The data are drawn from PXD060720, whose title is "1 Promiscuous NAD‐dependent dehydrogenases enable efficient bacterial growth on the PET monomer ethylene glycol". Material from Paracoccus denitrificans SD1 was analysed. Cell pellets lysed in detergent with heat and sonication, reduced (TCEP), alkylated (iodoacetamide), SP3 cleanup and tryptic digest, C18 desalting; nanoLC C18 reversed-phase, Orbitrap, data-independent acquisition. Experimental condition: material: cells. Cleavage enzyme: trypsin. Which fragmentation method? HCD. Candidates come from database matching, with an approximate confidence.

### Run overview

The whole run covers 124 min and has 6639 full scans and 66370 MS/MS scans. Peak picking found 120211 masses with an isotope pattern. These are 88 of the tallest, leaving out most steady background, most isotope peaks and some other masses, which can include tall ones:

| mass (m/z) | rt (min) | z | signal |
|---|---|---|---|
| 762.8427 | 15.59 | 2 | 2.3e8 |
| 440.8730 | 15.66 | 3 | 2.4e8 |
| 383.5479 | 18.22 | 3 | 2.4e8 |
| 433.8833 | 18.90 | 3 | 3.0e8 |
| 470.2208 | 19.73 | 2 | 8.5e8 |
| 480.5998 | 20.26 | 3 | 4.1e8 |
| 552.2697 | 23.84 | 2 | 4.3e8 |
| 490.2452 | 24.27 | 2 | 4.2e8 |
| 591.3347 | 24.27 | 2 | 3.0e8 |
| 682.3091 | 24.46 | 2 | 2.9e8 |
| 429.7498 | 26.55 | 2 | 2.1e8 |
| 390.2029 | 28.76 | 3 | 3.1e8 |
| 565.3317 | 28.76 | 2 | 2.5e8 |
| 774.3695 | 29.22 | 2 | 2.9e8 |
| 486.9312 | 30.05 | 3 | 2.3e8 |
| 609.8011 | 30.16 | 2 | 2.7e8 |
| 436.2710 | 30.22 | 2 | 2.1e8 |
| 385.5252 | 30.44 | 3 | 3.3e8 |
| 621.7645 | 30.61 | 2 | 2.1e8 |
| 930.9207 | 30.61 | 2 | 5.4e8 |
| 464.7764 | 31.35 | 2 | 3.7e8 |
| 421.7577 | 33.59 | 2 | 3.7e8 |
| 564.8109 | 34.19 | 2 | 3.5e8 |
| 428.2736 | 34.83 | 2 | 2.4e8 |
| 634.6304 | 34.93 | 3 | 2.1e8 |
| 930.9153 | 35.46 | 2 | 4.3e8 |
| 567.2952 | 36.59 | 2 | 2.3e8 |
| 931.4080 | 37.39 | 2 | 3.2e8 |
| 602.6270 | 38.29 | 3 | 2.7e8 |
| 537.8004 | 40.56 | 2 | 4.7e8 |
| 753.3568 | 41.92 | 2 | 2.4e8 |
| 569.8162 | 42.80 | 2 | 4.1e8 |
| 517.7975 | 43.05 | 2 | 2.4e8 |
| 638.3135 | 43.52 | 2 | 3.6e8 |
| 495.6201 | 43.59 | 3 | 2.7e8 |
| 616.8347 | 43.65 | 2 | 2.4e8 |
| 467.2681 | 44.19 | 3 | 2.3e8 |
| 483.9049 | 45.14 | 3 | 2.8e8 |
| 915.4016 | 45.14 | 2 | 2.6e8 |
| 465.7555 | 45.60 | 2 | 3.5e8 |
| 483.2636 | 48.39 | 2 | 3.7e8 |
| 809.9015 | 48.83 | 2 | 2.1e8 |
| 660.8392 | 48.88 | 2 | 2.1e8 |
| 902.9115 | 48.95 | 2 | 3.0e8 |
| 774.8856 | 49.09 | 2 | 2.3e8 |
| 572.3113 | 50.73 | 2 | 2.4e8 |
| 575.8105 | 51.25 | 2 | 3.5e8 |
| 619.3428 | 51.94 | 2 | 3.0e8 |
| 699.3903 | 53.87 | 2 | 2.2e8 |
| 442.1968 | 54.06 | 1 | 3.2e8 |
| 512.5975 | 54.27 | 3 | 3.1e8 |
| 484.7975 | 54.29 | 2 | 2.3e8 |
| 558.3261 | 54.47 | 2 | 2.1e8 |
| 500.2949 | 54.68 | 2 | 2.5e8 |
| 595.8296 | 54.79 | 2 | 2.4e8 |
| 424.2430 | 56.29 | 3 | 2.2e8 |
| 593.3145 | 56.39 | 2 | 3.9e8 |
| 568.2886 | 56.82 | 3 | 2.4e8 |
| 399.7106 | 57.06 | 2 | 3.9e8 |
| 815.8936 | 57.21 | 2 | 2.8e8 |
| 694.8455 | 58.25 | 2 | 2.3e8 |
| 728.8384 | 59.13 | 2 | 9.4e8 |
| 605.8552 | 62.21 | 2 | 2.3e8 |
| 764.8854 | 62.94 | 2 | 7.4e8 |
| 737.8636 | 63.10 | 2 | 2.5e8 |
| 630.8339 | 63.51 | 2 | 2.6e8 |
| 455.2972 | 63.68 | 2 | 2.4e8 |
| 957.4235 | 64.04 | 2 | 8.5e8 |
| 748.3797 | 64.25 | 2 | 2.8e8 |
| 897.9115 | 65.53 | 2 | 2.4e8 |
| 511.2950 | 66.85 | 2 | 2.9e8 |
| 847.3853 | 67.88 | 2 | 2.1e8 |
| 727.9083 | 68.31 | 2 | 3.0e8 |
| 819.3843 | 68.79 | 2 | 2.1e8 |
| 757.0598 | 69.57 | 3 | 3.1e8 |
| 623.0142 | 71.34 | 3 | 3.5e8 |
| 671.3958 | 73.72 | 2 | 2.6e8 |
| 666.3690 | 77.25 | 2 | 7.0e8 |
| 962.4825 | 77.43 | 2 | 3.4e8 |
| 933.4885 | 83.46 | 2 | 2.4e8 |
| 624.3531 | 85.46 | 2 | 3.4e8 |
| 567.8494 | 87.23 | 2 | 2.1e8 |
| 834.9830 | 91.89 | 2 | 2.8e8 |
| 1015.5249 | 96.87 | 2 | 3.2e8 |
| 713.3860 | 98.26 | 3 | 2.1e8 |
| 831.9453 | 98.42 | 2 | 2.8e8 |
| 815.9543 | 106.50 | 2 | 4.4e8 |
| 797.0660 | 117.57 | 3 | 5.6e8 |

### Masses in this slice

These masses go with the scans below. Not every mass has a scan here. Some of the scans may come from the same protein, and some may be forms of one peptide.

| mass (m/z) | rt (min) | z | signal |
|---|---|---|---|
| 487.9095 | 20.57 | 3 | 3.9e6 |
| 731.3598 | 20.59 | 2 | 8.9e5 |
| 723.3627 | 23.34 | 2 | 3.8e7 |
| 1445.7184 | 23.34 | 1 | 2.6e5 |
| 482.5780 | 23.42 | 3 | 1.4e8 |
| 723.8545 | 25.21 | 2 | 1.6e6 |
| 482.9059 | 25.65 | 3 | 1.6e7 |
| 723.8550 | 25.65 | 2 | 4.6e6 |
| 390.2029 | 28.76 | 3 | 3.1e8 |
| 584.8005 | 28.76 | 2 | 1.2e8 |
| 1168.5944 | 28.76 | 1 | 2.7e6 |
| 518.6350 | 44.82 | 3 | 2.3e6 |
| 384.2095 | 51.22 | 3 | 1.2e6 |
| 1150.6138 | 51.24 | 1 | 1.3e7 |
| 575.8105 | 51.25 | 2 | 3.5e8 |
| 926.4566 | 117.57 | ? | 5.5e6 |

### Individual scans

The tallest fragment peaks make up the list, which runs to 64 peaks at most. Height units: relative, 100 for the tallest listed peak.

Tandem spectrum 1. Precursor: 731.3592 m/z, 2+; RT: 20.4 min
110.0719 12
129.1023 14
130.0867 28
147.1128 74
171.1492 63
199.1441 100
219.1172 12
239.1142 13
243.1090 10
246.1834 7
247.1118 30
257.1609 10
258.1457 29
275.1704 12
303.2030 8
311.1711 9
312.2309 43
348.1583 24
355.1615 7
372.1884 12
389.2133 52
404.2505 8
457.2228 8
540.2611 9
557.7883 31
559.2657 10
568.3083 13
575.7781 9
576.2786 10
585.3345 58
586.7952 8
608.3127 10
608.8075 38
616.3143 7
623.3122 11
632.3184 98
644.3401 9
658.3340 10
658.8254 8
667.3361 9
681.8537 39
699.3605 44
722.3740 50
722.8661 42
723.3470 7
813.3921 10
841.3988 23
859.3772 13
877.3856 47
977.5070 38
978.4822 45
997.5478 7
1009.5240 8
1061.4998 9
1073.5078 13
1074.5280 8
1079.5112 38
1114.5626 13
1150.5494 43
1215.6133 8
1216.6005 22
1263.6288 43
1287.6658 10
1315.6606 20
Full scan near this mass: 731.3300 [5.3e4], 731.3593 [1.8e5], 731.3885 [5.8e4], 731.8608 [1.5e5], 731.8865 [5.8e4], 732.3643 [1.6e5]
What each peak is:
147.11 y1
585.33 y5
389.21 y3
877.39 b8
699.36 precursor-64(2+)
977.51 y9
557.79 y10(2+)
247.11 b2
258.15 y2-17
130.09 y1-17
348.16 b3
129.10 y1-18
859.38 b8-18
1073.51 b10
1114.56 y10
568.31 y5-17
275.17 y2
372.19 y3-17
110.07 H immonium
219.12 a2
257.16 y2-18
608.31 y11(2+)
813.39 b8-64
311.17 PVN internal
1215.61 y11
Top candidate: M[+15.9949]VTHGSTFPVNQK (almost certain)
Protein: Extracellular solute-binding protein, family 5 (Pden_1328, A1B1N9)

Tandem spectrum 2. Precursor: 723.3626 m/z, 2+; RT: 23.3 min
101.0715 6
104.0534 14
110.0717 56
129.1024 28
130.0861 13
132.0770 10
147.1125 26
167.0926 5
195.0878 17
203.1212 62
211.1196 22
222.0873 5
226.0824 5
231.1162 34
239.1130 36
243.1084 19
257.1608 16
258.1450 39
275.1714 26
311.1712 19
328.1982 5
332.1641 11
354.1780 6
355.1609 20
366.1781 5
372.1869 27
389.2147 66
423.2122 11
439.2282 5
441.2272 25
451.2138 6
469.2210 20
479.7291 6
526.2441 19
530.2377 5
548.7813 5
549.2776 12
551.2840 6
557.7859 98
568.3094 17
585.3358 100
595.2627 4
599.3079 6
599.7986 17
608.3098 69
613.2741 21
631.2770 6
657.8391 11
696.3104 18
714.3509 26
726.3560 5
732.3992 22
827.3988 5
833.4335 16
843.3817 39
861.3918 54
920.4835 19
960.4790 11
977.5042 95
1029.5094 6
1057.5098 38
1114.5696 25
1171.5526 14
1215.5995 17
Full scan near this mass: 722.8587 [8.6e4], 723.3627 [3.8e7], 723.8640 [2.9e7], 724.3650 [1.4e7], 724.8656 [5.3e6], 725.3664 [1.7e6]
Relative to scan 1, the neutral mass is about 15.99 Da lighter. Recurring here: that scan's y1, y2, y3, y5, y9, y10, y10(2+) and y11(2+). Moved by the same mass: that scan's b2 to 231.12, b3 to 332.16, b8 to 861.39, b10 to 1057.51.
What each peak is:
585.34 y5
557.79 y10(2+)
977.50 y9
608.31 y11(2+)
389.21 y3
203.12 a2
110.07 H immonium
861.39 b8
843.38 b8-18
258.15 y2-17
1057.51 b10
239.11 TH internal
231.12 b2
129.10 y1-18
372.19 y3-17
147.11 y1
275.17 y2
1114.57 y10
441.23 a4
732.40 y6
211.12 TH-28 internal
613.27 b6
469.22 b4
311.17 PVN internal
920.48 y8
526.24 b5
243.11 NQ internal
696.31 b7-18
568.31 y5-17
195.09 HG internal
599.80 y11-17(2+)
257.16 y2-18
104.05 M immonium
1171.55 b11
130.09 y1-17
549.28 y10-17(2+)
332.16 b3
657.84 y12(2+)
960.48 y9-17
479.73 b9(2+)
451.21 b4-18
599.31 y11-18(2+)
101.07 Q immonium
439.23 PVNQ internal
167.09 HG-28 internal
548.78 y10-18(2+)
595.26 b6-18
Top candidate: MVTHGSTFPVNQK (almost certain)
Protein: Extracellular solute-binding protein, family 5 (Pden_1328, A1B1N9)

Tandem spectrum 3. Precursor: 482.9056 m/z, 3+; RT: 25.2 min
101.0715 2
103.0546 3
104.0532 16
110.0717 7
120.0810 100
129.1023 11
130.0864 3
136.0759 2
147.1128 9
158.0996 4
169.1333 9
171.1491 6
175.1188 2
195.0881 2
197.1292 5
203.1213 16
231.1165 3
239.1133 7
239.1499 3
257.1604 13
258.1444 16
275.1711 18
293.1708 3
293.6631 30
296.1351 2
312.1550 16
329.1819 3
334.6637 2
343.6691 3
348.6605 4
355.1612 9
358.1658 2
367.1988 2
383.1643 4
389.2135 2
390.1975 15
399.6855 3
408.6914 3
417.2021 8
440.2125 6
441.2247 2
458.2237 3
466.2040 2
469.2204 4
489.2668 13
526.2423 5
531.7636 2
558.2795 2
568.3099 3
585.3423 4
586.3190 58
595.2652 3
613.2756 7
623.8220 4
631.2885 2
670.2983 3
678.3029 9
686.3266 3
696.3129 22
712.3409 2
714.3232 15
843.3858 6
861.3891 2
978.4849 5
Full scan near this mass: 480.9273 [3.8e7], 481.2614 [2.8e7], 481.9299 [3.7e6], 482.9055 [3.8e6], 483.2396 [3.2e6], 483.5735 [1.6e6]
Compared with scan 2, this peptide measures about 0.98 Da heavier. Recurring here: scan 2's b2, b4, b5, b6, b8, y1 and y2. Shifted by that mass, divided by the ion's charge: scan 2's y3 to 390.20, y5 to 586.32, y9 to 978.48, y10(2+) to 558.28.
What each peak is:
120.08 F immonium
586.32 y5
293.66 y5(2+)
696.31 b7-18
275.17 y2
258.14 y2-17
312.16 PVN[+0.9840] internal
104.05 M immonium
203.12 a2
714.32 b7
390.20 y3
489.27 y4
257.16 y2-18
129.10 y1-18
169.13 PV-28 internal
147.11 y1
110.07 H immonium
239.11 TH internal
613.28 b6
843.39 b8-18
440.21 PVN[+0.9840]Q internal
197.13 PV internal
526.24 b5
978.48 y9
348.66 b7-18(2+)
383.16 THGS internal
469.22 b4
686.33 a7
231.12 b2
130.09 y1-17
595.27 b6-18
861.39 b8
195.09 HG internal
101.07 Q immonium
367.20 y6(2+)
296.14 THG internal
441.22 a4
558.28 y10(2+)
Top candidate: MVTHGSTFPVN[+0.9840]QK (almost certain)
Protein: Extracellular solute-binding protein, family 5 (Pden_1328, A1B1N9)

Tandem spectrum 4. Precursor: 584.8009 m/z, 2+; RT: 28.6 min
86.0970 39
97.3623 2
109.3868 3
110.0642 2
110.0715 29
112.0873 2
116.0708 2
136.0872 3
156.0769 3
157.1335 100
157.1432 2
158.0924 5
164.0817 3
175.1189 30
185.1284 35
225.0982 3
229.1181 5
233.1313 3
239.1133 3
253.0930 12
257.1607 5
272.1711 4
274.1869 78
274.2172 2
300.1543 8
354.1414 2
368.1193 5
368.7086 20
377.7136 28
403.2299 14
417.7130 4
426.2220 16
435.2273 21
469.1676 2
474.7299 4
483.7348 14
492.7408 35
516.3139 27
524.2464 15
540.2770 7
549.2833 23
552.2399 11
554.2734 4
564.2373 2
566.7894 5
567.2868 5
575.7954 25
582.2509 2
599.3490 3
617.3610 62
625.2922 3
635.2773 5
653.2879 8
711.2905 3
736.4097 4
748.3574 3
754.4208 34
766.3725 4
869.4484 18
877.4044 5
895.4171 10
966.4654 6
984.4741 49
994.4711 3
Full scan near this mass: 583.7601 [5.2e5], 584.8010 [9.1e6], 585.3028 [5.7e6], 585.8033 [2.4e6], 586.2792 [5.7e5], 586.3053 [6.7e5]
What each peak is:
157.13 a2
274.19 y2
617.36 y5
984.47 y8
86.10 L/I immonium
492.74 y8(2+)
185.13 b2
754.42 y6
175.12 y1
110.07 H immonium
377.71 y6(2+)
516.31 y4
575.80 precursor-18(2+)
549.28 y9(2+)
435.23 y7(2+)
368.71 y6-18(2+)
869.45 y7
426.22 y7-18(2+)
524.25 a5
403.23 y3
483.73 y8-18(2+)
253.09 DH internal
552.24 b5
895.42 b8
653.29 b6
300.15 b3
540.28 y9-18(2+)
966.47 y8-18
257.16 y2-17
158.09 y1-17
877.40 b8-18
368.12 DDH internal
229.12 LD internal
635.28 b6-18
766.37 b7
736.41 y6-18
599.35 y5-18
748.36 b7-18
239.11 HT internal
225.10 DH-28 internal
625.29 a6
354.14 DHT internal
112.09 R-17 immonium
469.17 DDHT internal
Top candidate: ALDDHTLEVR (almost certain)
Protein: Extracellular solute-binding protein, family 5 (Pden_1328, A1B1N9)

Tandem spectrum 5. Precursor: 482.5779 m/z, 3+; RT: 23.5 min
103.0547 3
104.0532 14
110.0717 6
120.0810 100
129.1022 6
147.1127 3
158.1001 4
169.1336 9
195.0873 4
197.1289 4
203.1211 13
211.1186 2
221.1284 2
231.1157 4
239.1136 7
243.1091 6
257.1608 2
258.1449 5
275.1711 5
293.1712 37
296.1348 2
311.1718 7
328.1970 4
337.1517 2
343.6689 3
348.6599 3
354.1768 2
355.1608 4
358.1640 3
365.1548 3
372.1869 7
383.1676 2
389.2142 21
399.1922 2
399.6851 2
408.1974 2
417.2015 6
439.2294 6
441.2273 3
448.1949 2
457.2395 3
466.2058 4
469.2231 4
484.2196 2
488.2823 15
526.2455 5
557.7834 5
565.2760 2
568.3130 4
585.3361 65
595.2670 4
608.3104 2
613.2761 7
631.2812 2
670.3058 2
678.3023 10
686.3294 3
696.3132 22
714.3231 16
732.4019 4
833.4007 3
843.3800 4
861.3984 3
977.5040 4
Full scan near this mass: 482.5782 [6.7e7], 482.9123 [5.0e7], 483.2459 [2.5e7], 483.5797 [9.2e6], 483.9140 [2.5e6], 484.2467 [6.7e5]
The same neutral mass as scan 2, in a different charge state and at about the same time. Shared peaks include that scan's y1, y2, y3, y5, y6, y9, y10(2+) and y11(2+).
What each peak is:
120.08 F immonium
585.34 y5
293.17 y5(2+)
696.31 b7-18
389.21 y3
714.32 b7
488.28 y4
104.05 M immonium
203.12 a2
169.13 PV-28 internal
311.17 PVN internal
372.19 y3-17
613.28 b6
239.11 TH internal
129.10 y1-18
243.11 NQ internal
110.07 H immonium
439.23 PVNQ internal
258.14 y2-17
526.25 b5
275.17 y2
557.78 y10(2+)
595.27 b6-18
197.13 PV internal
568.31 y5-17
843.38 b8-18
469.22 b4
977.50 y9
732.40 y6
231.12 b2
195.09 HG internal
147.11 y1
441.23 a4
686.33 a7
348.66 b7-18(2+)
833.40 a8
861.40 b8
296.13 THG internal
383.17 THGS internal
608.31 y11(2+)
257.16 y2-18
211.12 TH-28 internal
Top candidate: MVTHGSTFPVNQK (almost certain)
Protein: Extracellular solute-binding protein, family 5 (Pden_1328, A1B1N9)

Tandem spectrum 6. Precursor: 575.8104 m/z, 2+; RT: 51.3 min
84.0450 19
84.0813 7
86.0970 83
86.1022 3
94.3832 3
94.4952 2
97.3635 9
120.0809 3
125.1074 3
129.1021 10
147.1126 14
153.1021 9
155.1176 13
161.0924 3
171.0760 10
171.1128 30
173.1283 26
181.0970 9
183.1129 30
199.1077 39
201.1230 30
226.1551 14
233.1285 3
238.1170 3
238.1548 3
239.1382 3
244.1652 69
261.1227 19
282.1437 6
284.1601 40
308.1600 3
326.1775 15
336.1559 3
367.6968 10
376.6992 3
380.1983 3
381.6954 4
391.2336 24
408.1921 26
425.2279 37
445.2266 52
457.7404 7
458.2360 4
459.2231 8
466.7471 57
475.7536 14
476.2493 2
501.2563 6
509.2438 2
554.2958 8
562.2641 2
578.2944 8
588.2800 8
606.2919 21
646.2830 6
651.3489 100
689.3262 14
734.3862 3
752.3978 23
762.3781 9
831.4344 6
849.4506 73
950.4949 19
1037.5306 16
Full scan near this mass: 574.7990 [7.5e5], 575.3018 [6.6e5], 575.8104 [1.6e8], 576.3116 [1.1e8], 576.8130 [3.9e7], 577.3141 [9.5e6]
What each peak is:
651.35 y5
86.10 L/I immonium
849.45 y7
244.17 y2
466.75 y8-18(2+)
284.16 b3-18
199.11 TP internal
425.23 y7(2+)
171.11 TP-28 internal
183.11 b2-18
201.12 b2
173.13 a2
408.19 PYF internal
391.23 y3
752.40 y6
606.29 PTPYF internal
261.12 PY internal
950.49 y8
1037.53 y9
326.18 y5(2+)
226.16 y2-18
475.75 y8(2+)
147.11 y1
367.70 y6-18(2+)
129.10 y1-18
181.10 TP-18 internal
554.30 y4
459.22 PTPY internal
84.08 K-17 immonium
831.43 y7-18
233.13 PY-28 internal
120.08 F immonium
734.39 y6-18
376.70 y6(2+)
Top candidate: LSTPTPYFPK (almost certain)
Protein: Extracellular solute-binding protein, family 5 (Pden_1328, A1B1N9)

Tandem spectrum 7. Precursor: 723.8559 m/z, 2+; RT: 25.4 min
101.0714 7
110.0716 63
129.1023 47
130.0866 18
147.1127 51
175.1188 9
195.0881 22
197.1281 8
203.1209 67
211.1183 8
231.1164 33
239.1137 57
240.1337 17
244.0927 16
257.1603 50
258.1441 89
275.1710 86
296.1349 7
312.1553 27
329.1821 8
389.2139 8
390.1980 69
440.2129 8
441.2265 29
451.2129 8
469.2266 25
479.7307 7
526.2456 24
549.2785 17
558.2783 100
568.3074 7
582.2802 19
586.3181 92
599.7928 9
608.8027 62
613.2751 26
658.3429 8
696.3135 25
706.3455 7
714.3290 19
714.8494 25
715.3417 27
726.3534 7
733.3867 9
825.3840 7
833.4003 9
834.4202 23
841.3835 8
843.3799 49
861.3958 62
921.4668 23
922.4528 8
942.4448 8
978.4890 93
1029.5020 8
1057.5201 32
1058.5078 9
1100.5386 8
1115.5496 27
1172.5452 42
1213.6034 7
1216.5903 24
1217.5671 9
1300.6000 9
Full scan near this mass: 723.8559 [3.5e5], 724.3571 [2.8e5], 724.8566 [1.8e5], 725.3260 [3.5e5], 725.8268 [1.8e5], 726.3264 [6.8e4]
Same neutral mass as scan 3, in a different charge state and at about the same time. Shared peaks include scan 3's b7, b8, y1, y2, y3, y5, y9 and y10(2+).
What each peak is:
558.28 y10(2+)
978.49 y9
586.32 y5
258.14 y2-17
275.17 y2
390.20 y3
203.12 a2
110.07 H immonium
608.80 y11(2+)
861.40 b8
239.11 TH internal
147.11 y1
257.16 y2-18
843.38 b8-18
129.10 y1-18
1172.55 b11
231.12 b2
1057.52 b10
441.23 a4
1115.55 y10
312.16 PVN[+0.9840] internal
715.34 precursor-17(2+)
613.28 b6
469.23 b4
714.85 precursor-18(2+)
696.31 b7-18
1216.59 y11
526.25 b5
921.47 y8
195.09 HG internal
714.33 b7
130.09 y1-17
549.28 y10-18(2+)
244.09 N[+0.9840]Q internal
733.39 y6
599.79 y11-18(2+)
1300.60 b12
833.40 a8
440.21 PVN[+0.9840]Q internal
658.34 y12(2+)
451.21 b4-18
211.12 TH-28 internal
197.13 PV internal
101.07 Q immonium
479.73 b9(2+)
296.13 THG internal
Top candidate: MVTHGSTFPVN[+0.9840]QK (almost certain)
Protein: Extracellular solute-binding protein, family 5 (Pden_1328, A1B1N9)

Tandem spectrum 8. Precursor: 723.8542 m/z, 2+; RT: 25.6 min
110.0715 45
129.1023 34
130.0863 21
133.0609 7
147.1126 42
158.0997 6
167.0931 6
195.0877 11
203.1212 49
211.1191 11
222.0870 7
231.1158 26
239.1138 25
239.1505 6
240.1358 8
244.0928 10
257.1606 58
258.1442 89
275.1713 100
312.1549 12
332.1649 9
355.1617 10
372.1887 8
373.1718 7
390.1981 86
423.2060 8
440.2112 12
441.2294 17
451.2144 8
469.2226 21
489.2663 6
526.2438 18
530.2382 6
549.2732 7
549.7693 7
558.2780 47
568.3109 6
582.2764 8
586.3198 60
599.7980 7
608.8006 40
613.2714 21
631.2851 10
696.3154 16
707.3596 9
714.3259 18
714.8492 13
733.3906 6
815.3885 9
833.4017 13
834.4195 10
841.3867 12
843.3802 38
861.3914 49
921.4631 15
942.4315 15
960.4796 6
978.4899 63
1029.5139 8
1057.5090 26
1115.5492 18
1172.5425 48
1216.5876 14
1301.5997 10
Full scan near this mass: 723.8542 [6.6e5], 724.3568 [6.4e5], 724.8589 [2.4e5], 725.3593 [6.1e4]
The same neutral mass as scan 3, at another charge and at about the same time. Shared peaks include scan 3's b8, y1, y2, y3, y4, y5, y9 and y10(2+).
What each peak is:
275.17 y2
258.14 y2-17
390.20 y3
978.49 y9
586.32 y5
257.16 y2-18
203.12 a2
861.39 b8
1172.54 b11
558.28 y10(2+)
110.07 H immonium
147.11 y1
608.80 y11(2+)
843.38 b8-18
129.10 y1-18
1057.51 b10
231.12 b2
239.11 TH internal
130.09 y1-17
469.22 b4
613.27 b6
1115.55 y10
526.24 b5
714.33 b7
441.23 a4
696.32 b7-18
921.46 y8
1216.59 y11
714.85 precursor-18(2+)
833.40 a8
440.21 PVN[+0.9840]Q internal
312.15 PVN[+0.9840] internal
195.09 HG internal
211.12 TH-28 internal
244.09 N[+0.9840]Q internal
332.16 b3
1029.51 a10
451.21 b4-18
372.19 y3-18
549.77 y10-17(2+)
549.27 y10-18(2+)
373.17 y3-17
599.80 y11-18(2+)
733.39 y6
489.27 y4
960.48 y9-18
167.09 HG-28 internal
Top candidate: MVTHGSTFPVN[+0.9840]QK (almost certain)
Protein: Extracellular solute-binding protein, family 5 (Pden_1328, A1B1N9)

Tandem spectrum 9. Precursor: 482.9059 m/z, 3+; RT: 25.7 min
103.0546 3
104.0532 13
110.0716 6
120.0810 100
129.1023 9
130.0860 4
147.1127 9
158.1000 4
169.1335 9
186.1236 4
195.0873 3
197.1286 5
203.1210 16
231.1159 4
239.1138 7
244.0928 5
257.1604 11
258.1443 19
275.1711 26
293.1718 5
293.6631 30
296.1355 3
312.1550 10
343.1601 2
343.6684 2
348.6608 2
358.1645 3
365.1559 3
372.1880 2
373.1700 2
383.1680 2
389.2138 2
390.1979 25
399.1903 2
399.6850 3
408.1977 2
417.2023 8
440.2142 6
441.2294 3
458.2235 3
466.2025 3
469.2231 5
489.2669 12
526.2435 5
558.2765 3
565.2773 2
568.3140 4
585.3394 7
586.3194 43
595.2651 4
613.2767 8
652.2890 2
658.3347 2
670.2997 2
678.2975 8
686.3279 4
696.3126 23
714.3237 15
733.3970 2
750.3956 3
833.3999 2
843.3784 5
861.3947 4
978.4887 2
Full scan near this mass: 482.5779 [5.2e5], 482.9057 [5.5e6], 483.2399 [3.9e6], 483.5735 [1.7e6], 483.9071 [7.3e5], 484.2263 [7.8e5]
The same precursor as scan 3. Recurring here: scan 3's y1, y2, y3, y4, y5, y5(2+), y9 and y10(2+).
What each peak is:
120.08 F immonium
586.32 y5
293.66 y5(2+)
275.17 y2
390.20 y3
696.31 b7-18
258.14 y2-17
203.12 a2
714.32 b7
104.05 M immonium
489.27 y4
257.16 y2-18
312.16 PVN[+0.9840] internal
129.10 y1-18
147.11 y1
169.13 PV-28 internal
613.28 b6
239.11 TH internal
110.07 H immonium
440.21 PVN[+0.9840]Q internal
843.38 b8-18
469.22 b4
526.24 b5
197.13 PV internal
244.09 N[+0.9840]Q internal
231.12 b2
861.39 b8
595.27 b6-18
130.09 y1-17
686.33 a7
195.09 HG internal
558.28 y10(2+)
441.23 a4
296.14 THG internal
978.49 y9
372.19 y3-18
343.16 VN[+0.9840]Q internal
373.17 y3-17
833.40 a8
383.17 THGS internal
348.66 b7-18(2+)
658.33 y12(2+)
Top candidate: MVTHGSTFPVN[+0.9840]QK (almost certain)
Protein: Extracellular solute-binding protein, family 5 (Pden_1328, A1B1N9)

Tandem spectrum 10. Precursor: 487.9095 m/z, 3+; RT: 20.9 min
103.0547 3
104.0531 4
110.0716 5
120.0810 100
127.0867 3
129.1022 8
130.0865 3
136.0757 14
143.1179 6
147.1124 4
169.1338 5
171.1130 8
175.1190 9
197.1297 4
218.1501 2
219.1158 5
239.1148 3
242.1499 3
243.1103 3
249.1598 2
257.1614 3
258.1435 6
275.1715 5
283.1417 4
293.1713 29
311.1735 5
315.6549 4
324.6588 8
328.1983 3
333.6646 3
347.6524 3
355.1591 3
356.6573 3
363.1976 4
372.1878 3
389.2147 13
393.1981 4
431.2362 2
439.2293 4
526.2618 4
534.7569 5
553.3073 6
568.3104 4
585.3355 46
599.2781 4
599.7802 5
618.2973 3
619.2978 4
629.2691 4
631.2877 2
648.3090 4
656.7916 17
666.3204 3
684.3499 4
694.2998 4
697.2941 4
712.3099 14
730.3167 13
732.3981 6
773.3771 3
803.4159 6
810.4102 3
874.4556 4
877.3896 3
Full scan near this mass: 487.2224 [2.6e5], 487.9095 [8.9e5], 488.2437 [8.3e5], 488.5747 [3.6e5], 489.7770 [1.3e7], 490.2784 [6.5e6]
Same neutral mass as scan 1, at another charge and at about the same time. Recurring here: scan 1's b8, y1, y2, y3 and y5.
What each peak is:
120.08 F immonium
585.34 y5
293.17 y5(2+)
712.31 b7-18
389.21 y3
730.32 b7
129.10 y1-18
258.14 y2-17
732.40 y6
169.13 PV-28 internal
110.07 H immonium
275.17 y2
219.12 a2
311.17 PVN internal
104.05 M immonium
439.23 PVNQ internal
147.11 y1
629.27 b6
568.31 y5-17
197.13 PV internal
666.32 b7-64
243.11 b4(2+)
356.66 b7-18(2+)
257.16 y2-18
239.11 TH internal
372.19 y3-17
130.09 y1-17
877.39 b8
Top candidate: M[+15.9949]VTHGSTFPVNQK (almost certain)
Protein: Extracellular solute-binding protein, family 5 (Pden_1328, A1B1N9)

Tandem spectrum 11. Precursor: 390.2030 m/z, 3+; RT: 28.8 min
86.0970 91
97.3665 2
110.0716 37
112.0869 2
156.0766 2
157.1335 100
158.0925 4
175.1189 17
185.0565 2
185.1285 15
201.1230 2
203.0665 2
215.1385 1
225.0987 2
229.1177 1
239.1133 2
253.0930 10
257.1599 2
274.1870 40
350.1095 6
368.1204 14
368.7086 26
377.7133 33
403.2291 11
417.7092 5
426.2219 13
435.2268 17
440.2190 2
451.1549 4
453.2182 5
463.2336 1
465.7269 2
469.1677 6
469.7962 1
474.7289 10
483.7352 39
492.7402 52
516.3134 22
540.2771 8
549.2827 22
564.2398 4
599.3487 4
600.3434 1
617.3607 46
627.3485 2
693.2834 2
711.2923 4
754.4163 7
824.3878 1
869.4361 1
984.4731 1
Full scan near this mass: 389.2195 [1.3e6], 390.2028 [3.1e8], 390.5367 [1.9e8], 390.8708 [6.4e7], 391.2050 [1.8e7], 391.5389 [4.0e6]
Same neutral mass as scan 4, in a different charge state and at about the same time. Recurring here: that scan's y4, y5, y6, y6(2+), y7(2+), y8, y8(2+) and y9(2+).
What each peak is:
157.13 a2
86.10 L/I immonium
492.74 y8(2+)
617.36 y5
274.19 y2
483.74 y8-18(2+)
110.07 H immonium
377.71 y6(2+)
368.71 y6-18(2+)
516.31 y4
549.28 y9(2+)
435.23 y7(2+)
175.12 y1
185.13 b2
368.12 DDH internal
426.22 y7-18(2+)
403.23 y3
253.09 DH internal
540.28 y9-18(2+)
754.42 y6
469.17 DDHT internal
599.35 y5-18
158.09 y1-17
239.11 HT internal
257.16 y2-17
201.12 LD-28 internal
225.10 DH-28 internal
112.09 R-17 immonium
229.12 LD internal
984.47 y8
215.14 TL internal
Top candidate: ALDDHTLEVR (almost certain)
Protein: Extracellular solute-binding protein, family 5 (Pden_1328, A1B1N9)

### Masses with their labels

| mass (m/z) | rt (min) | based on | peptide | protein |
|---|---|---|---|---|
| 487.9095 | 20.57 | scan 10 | M[+15.9949]VTHGSTFPVNQK | Extracellular solute-binding protein, family 5 (A1B1N9) |
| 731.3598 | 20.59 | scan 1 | M[+15.9949]VTHGSTFPVNQK | Extracellular solute-binding protein, family 5 (A1B1N9) |
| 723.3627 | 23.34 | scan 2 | MVTHGSTFPVNQK | Extracellular solute-binding protein, family 5 (A1B1N9) |
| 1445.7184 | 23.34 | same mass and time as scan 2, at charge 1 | MVTHGSTFPVNQK | Extracellular solute-binding protein, family 5 (A1B1N9) |
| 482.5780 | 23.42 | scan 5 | MVTHGSTFPVNQK | Extracellular solute-binding protein, family 5 (A1B1N9) |
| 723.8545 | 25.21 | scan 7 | MVTHGSTFPVN[+0.9840]QK | Extracellular solute-binding protein, family 5 (A1B1N9) |
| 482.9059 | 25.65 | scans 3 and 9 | MVTHGSTFPVN[+0.9840]QK | Extracellular solute-binding protein, family 5 (A1B1N9) |
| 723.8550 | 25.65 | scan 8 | MVTHGSTFPVN[+0.9840]QK | Extracellular solute-binding protein, family 5 (A1B1N9) |
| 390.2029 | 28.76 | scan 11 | ALDDHTLEVR | Extracellular solute-binding protein, family 5 (A1B1N9) |
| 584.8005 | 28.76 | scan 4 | ALDDHTLEVR | Extracellular solute-binding protein, family 5 (A1B1N9) |
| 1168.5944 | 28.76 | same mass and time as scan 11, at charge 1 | ALDDHTLEVR | Extracellular solute-binding protein, family 5 (A1B1N9) |
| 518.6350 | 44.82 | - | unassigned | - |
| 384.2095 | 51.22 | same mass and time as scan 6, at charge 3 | LSTPTPYFPK | Extracellular solute-binding protein, family 5 (A1B1N9) |
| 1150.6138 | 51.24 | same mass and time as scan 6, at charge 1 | LSTPTPYFPK | Extracellular solute-binding protein, family 5 (A1B1N9) |
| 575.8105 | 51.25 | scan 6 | LSTPTPYFPK | Extracellular solute-binding protein, family 5 (A1B1N9) |
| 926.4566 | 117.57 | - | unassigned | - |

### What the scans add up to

- Scans 1, 2, 3, 4, 5, 6, 7, 8, 9, 10 and 11: 3 peptides of Extracellular solute-binding protein, family 5 (Pden_1328, A1B1N9). These scans cover residues 159-191 of its 534 residues.